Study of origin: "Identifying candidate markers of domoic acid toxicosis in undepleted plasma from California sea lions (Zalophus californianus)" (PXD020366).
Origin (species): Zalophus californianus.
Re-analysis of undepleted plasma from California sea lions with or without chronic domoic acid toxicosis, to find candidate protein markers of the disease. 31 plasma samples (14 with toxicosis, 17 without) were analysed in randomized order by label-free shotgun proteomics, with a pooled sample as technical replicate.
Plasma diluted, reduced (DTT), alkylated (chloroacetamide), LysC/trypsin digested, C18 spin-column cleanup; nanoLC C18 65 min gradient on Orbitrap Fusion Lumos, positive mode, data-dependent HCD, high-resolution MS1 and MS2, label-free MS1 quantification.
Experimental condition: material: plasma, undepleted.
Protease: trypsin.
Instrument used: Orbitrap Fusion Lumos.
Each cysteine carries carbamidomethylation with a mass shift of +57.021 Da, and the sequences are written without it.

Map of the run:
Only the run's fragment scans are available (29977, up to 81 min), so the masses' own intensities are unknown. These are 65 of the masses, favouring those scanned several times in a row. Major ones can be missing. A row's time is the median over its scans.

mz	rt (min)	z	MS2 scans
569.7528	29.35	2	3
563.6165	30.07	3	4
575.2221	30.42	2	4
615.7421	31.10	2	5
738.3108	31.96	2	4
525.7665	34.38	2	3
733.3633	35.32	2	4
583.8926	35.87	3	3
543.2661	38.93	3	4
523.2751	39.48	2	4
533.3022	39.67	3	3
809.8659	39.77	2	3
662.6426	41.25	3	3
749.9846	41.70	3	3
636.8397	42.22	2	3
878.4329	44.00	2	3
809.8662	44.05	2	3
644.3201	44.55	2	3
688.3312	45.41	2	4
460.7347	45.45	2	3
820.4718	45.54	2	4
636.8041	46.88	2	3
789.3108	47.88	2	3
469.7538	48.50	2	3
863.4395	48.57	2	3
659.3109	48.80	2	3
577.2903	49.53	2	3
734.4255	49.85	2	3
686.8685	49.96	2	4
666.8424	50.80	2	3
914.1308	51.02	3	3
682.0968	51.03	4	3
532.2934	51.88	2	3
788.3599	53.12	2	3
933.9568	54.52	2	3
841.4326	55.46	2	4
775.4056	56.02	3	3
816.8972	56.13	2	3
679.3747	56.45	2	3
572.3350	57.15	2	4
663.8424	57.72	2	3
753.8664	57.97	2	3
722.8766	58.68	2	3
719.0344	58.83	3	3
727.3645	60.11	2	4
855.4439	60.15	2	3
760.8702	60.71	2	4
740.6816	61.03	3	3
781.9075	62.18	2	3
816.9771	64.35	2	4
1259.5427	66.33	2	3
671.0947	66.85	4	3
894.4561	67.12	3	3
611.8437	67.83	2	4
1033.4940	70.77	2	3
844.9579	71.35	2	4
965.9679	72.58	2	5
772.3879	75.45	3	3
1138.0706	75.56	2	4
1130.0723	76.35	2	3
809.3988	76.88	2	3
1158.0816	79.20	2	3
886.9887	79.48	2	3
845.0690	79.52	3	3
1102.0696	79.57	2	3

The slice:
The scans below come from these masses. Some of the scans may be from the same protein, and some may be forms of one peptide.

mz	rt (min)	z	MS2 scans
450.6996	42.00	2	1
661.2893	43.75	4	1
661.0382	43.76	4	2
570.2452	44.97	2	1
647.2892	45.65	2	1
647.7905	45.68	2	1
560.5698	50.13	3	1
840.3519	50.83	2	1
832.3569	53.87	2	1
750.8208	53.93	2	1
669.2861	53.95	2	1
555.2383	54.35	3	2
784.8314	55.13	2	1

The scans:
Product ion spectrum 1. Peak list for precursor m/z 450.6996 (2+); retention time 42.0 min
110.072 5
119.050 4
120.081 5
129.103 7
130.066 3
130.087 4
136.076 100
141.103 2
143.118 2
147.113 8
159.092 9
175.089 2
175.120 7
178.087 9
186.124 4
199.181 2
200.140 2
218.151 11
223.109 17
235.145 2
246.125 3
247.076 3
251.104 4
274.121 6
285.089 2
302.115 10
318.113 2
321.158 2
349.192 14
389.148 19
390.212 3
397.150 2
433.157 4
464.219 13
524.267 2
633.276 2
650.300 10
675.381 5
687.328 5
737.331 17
Hits:
* YSWDMAK - 99%
Explained peaks: 129.103 (y1-H2O), 130.087 (y1-NH3), 136.076 (Imm-Y), 147.113 (y1), 159.092 (Imm-W), 200.140 (y2-H2O), 218.151 (y2), 223.109 (a2), 246.125 (SW-CO internal), 247.076 (DM internal), 251.104 (b2), 274.121 (SW internal), 302.115 (WD internal), 318.113 (DMA internal), 349.192 (y3), 389.148 (SWD internal), 433.157 (WDM internal), 464.219 (y4), 633.276 (y5-NH3), 650.300 (y5), 737.331 (y6)

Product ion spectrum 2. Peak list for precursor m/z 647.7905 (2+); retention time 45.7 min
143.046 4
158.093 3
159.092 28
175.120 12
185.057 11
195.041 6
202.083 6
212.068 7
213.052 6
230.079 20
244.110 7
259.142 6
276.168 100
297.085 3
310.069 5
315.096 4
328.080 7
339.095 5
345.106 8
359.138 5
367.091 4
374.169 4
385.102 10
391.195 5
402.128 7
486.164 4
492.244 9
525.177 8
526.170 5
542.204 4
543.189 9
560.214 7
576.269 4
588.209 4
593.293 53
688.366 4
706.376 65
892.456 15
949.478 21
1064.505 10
Hits:
* DNDGWITTDTR with an M+1 precursor - 99%
Explained peaks: 158.093 (y1-NH3), 159.092 (Imm-W), 175.120 (y1), 202.083 (a2), 212.068 (b2-H2O), 213.052 (b2-NH3), 230.079 (b2), 244.110 (GW internal), 259.142 (y2-NH3), 276.168 (y2), 328.080 (b3-NH3), 345.106 (b3), 359.138 (DGW internal), 374.169 (y3-NH3), 385.102 (b4-NH3), 391.195 (y3), 402.128 (b4), 492.244 (y4), 560.214 (a5), 576.269 (y5-NH3), 588.209 (b5), 593.293 (y5), 688.366 (y6-H2O), 706.376 (y6), 892.456 (y7), 949.478 (y8), 1064.505 (y9)

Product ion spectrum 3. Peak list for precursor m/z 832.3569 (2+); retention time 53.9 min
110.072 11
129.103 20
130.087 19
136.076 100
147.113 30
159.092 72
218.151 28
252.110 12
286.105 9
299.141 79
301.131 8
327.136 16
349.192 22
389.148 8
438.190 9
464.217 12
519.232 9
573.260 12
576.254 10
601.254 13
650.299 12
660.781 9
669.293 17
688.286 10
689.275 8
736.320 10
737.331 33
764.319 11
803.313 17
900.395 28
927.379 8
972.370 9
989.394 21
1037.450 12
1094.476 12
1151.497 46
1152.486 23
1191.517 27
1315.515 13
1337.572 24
Against scan 1, this peptide measures about 763.31 Da heavier. The peaks in common include scan 1's y1, y2, y3, y4, y5 and y6.
Hits:
* YYWGGHYSWDMAK - 99%
Explained peaks: 110.072 (Imm-H), 129.103 (y1-H2O), 130.087 (y1-NH3), 136.076 (Imm-Y), 147.113 (y1), 159.092 (Imm-W), 218.151 (y2), 252.110 (GGH internal), 299.141 (a2), 301.131 (HY internal), 327.136 (b2), 349.192 (y3), 389.148 (SWD internal), 438.190 (WGGH internal), 464.217 (y4), 519.232 (y8++), 576.254 (y10++), 650.299 (y5), 660.781 (y11-NH3++), 669.293 (y11++), 736.320 (a6), 737.331 (y6), 764.319 (b6), 900.395 (y7), 927.379 (b7), 1037.450 (y8), 1094.476 (y9), 1151.497 (y10), 1315.515 (b10), 1337.572 (y11)

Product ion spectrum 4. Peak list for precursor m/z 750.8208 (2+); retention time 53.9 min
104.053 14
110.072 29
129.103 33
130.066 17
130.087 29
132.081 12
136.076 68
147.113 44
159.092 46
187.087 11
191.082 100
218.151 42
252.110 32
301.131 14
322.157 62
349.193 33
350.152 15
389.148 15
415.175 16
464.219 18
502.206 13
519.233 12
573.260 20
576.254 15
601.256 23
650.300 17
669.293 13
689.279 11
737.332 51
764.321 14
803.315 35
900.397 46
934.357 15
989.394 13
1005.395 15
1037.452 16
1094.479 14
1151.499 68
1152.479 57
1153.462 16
Compared with scan 3, the neutral mass is about 163.07 Da lighter. Shared peaks include that scan's y6, y7, y8, y8++, y9, y10, y10++ and y11++. Moved by the same mass: that scan's b6 to 601.256 (b5 here), b7 to 764.321 (b6 here).
Hits:
* YWGGHYSWDMAK - 99%
Explained peaks: 104.053 (Imm-M), 110.072 (Imm-H), 129.103 (y1-H2O), 130.087 (y1-NH3), 136.076 (Imm-Y), 147.113 (y1), 159.092 (Imm-W), 218.151 (y2), 252.110 (GGH internal), 301.131 (HY internal), 322.157 (a2), 349.193 (y3), 350.152 (b2), 389.148 (SWD internal), 415.175 (GGHY internal), 464.219 (y4), 519.233 (y8++), 573.260 (a5), 576.254 (y10++), 601.256 (b5), 650.300 (y5), 669.293 (y11++), 737.332 (y6), 764.321 (b6), 900.397 (y7), 1037.452 (y8), 1094.479 (y9), 1151.499 (y10)

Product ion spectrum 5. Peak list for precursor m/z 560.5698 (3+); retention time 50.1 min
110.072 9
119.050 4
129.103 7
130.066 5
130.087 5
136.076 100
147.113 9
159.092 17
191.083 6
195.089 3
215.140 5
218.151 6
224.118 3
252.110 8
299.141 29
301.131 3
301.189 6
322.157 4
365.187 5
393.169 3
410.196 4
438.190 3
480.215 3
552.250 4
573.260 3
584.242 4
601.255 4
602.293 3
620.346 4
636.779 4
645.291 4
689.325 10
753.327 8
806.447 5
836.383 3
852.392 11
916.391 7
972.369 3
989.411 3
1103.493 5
Relative to scan 3, this peptide measures about 15.99 Da heavier. Recurring here: scan 3's y1 and y2. Shifted by that mass: that scan's y3 to 365.187, y4 to 480.215, y6 to 753.327, y7 to 916.391.
Hits:
* YYWGGHYSWDM(ox)AK - 99%
Explained peaks: 110.072 (Imm-H), 129.103 (y1-H2O), 130.087 (y1-NH3), 136.076 (Imm-Y), 147.113 (y1), 159.092 (Imm-W), 195.089 (GH internal), 218.151 (y2), 252.110 (GGH internal), 299.141 (a2), 301.131 (HY internal), 301.189 (y3-CH4SO), 365.187 (y3), 438.190 (WGGH internal), 480.215 (y4), 602.293 (y5-CH4SO), 689.325 (y6-CH4SO), 753.327 (y6), 852.392 (y7-CH4SO), 916.391 (y7), 1103.493 (y10-CH4SO)

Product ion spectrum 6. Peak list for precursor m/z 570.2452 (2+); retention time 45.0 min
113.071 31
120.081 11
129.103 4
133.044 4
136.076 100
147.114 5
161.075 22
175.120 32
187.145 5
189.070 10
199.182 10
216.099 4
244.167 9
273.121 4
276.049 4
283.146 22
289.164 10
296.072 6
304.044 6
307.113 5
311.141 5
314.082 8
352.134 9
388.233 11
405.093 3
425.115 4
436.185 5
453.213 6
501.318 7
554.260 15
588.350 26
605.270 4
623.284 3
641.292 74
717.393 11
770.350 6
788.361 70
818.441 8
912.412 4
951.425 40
Hits:
* GMYFSTYDR - 99%
Explained peaks: 120.081 (Imm-F), 136.076 (Imm-Y), 161.075 (a2), 175.120 (y1), 189.070 (b2), 273.121 (y2-NH3), 283.146 (YF-CO internal), 311.141 (YF internal), 352.134 (b3), 436.185 (y3-NH3), 453.213 (y3), 554.260 (y4), 623.284 (y5-H2O), 641.292 (y5), 770.350 (y6-H2O), 788.361 (y6), 951.425 (y7)

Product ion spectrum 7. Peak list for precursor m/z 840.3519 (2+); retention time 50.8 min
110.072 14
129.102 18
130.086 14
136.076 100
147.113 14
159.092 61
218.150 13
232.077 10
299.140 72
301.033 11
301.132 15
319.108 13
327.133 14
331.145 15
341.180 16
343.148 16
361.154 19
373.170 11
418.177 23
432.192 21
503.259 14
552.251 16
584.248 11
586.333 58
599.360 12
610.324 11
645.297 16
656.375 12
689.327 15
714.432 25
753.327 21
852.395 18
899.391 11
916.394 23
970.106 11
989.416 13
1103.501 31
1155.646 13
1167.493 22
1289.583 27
The same neutral mass as scan 5, at another charge. Recurring here: scan 5's y1, y2, y6 and y7.
Hits:
* YYWGGHYSWDM(ox)AK - 98%
Explained peaks: 110.072 (Imm-H), 129.102 (y1-H2O), 130.086 (y1-NH3), 136.076 (Imm-Y), 147.113 (y1), 159.092 (Imm-W), 218.150 (y2), 299.140 (a2), 301.132 (HY internal), 327.133 (b2), 552.251 (y10-CH4SO++), 584.248 (y10++), 689.327 (y6-CH4SO), 753.327 (y6), 852.395 (y7-CH4SO), 916.394 (y7), 1167.493 (y10)

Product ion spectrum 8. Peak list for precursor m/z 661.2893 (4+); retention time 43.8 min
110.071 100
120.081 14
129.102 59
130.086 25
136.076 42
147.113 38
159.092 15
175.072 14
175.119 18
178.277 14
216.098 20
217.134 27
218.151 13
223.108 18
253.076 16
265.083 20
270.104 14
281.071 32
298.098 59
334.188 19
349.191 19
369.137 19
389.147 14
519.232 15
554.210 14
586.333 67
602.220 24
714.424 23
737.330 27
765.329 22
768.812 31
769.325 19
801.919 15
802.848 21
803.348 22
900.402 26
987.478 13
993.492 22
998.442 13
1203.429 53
Hits:
* CHAANPNGRYYWGGHYSWDMAK with an M+1 precursor - 90%
Explained peaks: 110.071 (Imm-H), 129.102 (y1-H2O), 130.086 (y1-NH3), 136.076 (Imm-Y), 147.113 (y1), 159.092 (Imm-W), 218.151 (y2), 270.104 (a2), 298.098 (b2), 349.191 (y3), 369.137 (b3), 389.147 (SWD internal), 519.232 (y8++), 554.210 (b5), 737.330 (y6), 765.329 (b13-H2O++), 802.848 (b14++), 803.348 (b14++ 13C), 900.402 (y7)

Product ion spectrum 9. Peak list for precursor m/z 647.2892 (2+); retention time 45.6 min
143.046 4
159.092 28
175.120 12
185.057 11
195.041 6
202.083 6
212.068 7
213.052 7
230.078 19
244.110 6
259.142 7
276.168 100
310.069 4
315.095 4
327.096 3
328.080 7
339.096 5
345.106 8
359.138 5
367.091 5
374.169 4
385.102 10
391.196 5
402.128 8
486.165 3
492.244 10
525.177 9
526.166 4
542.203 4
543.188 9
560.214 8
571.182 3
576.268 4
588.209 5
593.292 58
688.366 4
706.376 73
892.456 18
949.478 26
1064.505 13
Hits:
* DNDGWITTDTR - 99%
Explained peaks: 159.092 (Imm-W), 175.120 (y1), 202.083 (a2), 212.068 (b2-H2O), 213.052 (b2-NH3), 230.078 (b2), 244.110 (GW internal), 259.142 (y2-NH3), 276.168 (y2), 327.096 (b3-H2O), 328.080 (b3-NH3), 345.106 (b3), 359.138 (DGW internal), 374.169 (y3-NH3), 385.102 (b4-NH3), 391.196 (y3), 402.128 (b4), 492.244 (y4), 560.214 (a5), 571.182 (b5-NH3), 576.268 (y5-NH3), 588.209 (b5), 593.292 (y5), 688.366 (y6-H2O), 706.376 (y6), 892.456 (y7), 949.478 (y8), 1064.505 (y9)

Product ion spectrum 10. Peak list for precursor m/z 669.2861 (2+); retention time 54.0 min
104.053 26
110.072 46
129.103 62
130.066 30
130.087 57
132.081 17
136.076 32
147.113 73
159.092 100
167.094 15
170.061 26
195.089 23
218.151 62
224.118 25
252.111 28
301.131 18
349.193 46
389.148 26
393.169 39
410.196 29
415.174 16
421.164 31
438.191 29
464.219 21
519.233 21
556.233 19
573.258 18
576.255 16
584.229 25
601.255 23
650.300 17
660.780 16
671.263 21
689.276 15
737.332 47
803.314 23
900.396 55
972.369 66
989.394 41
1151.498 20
Against scan 4, this peptide measures about 163.07 Da lighter. Recurring here: scan 4's y3, y4, y5, y6, y7, y8++, y10 and y10++. Moved by the same mass: that scan's b5 to 438.191 (b4 here), b6 to 601.255 (b5 here).
Hits:
* WGGHYSWDMAK - 90%
Explained peaks: 104.053 (Imm-M), 110.072 (Imm-H), 129.103 (y1-H2O), 130.087 (y1-NH3), 136.076 (Imm-Y), 147.113 (y1), 159.092 (Imm-W), 167.094 (GH-CO internal), 195.089 (GH internal), 218.151 (y2), 252.111 (GGH internal), 301.131 (b3), 349.193 (y3), 389.148 (SWD internal), 410.196 (a4), 415.174 (GGHY internal), 438.191 (b4), 464.219 (y4), 519.233 (y8++), 573.258 (a5), 576.255 (y10++), 601.255 (b5), 650.300 (y5), 660.780 (prec-NH3++), 737.332 (y6), 900.396 (y7), 989.394 (b8), 1151.498 (y10)

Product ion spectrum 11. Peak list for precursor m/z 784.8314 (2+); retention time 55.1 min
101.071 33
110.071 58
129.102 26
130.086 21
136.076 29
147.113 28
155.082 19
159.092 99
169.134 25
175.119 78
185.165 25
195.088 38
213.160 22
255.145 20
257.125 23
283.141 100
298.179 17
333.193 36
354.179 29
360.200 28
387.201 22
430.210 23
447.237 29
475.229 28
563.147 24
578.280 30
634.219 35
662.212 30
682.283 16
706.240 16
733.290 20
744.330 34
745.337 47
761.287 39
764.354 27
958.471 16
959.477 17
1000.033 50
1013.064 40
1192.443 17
Hits:
* HGTDDGVVWMNWK and an aluminium ion in place of three protons (+23.958 Da), position not fixed by the fragments - 90%
Explained peaks: 110.071 (Imm-H), 129.102 (y1-H2O), 130.086 (y1-NH3), 147.113 (y1), 159.092 (Imm-W), 195.088 (b2), 333.193 (y2), 430.210 (y3-NH3), 447.237 (y3), 578.280 (y4), 706.240 (b7), 764.354 (y5)

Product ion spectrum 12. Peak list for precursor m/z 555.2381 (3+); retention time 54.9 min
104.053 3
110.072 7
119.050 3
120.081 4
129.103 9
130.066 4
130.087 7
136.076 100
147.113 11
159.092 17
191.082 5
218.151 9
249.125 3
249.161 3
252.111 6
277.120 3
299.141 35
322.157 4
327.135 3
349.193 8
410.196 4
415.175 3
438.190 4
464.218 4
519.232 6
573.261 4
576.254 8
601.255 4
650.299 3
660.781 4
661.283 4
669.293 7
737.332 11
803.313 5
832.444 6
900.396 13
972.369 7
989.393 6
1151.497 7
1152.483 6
The same neutral mass as scan 3, at another charge. The peaks in common include that scan's y4, y5, y6, y7, y8++, y10, y10++ and y11++.
Hits:
* YYWGGHYSWDMAK - 99%
Explained peaks: 104.053 (Imm-M), 110.072 (Imm-H), 129.103 (y1-H2O), 130.087 (y1-NH3), 136.076 (Imm-Y), 147.113 (y1), 159.092 (Imm-W), 218.151 (y2), 252.111 (GGH internal), 299.141 (a2), 327.135 (b2), 349.193 (y3), 415.175 (GGHY internal), 438.190 (WGGH internal), 464.218 (y4), 519.232 (y8++), 576.254 (y10++), 650.299 (y5), 660.781 (y11-NH3++), 661.283 (y11-NH3++ 13C), 669.293 (y11++), 737.332 (y6), 900.396 (y7), 1151.497 (y10)

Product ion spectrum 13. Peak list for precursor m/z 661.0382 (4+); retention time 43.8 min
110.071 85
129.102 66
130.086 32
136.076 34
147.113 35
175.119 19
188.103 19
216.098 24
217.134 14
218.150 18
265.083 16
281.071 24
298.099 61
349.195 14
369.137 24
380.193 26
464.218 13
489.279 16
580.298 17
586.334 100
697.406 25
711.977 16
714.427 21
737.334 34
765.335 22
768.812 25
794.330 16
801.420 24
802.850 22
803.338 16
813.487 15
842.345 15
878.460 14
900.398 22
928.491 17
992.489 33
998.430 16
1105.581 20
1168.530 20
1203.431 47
Compared with scan 3, this peptide measures about 977.42 Da heavier. Shared peaks include scan 3's y1, y2, y3, y4, y6 and y7.
Hits:
* CHAANPNGRYYWGGHYSWDMAK - 90%
Explained peaks: 110.071 (Imm-H), 129.102 (y1-H2O), 130.086 (y1-NH3), 136.076 (Imm-Y), 147.113 (y1), 218.150 (y2), 298.099 (b2), 349.195 (y3), 369.137 (b3), 464.218 (y4), 737.334 (y6), 765.335 (b13-H2O++), 794.330 (b14-NH3++), 802.850 (b14++), 900.398 (y7)

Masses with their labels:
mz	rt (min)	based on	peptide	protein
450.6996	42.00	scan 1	YSWDMAK	FGB
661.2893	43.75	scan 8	CHAANPNGRYYWGGHYSWDMAK with an M+1 precursor	FGB
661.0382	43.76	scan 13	CHAANPNGRYYWGGHYSWDMAK	FGB
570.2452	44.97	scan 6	GMYFSTYDR	FGB
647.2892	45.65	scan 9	DNDGWITTDTR	FGB
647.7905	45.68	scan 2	DNDGWITTDTR with an M+1 precursor	FGB
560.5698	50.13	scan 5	YYWGGHYSWDM(ox)AK	FGB
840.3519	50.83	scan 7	YYWGGHYSWDM(ox)AK	FGB
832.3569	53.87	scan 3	YYWGGHYSWDMAK	FGB
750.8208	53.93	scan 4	YWGGHYSWDMAK	FGB
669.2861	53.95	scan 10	WGGHYSWDMAK	FGB
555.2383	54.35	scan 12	YYWGGHYSWDMAK	FGB
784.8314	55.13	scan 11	HGTDDGVVWMNWK with an aluminium ion in place of three protons (+23.958 Da) (unlocalised)	FGB

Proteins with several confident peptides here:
- Scans 1, 2, 3, 4, 5, 6, 7, 8, 9, 10, 11, 12 and 13: 8 peptides of Fibrinogen beta chain (FGB, A0A6J2DE39). These scans cover residues 395-414 and 430-464 of its 484 residues.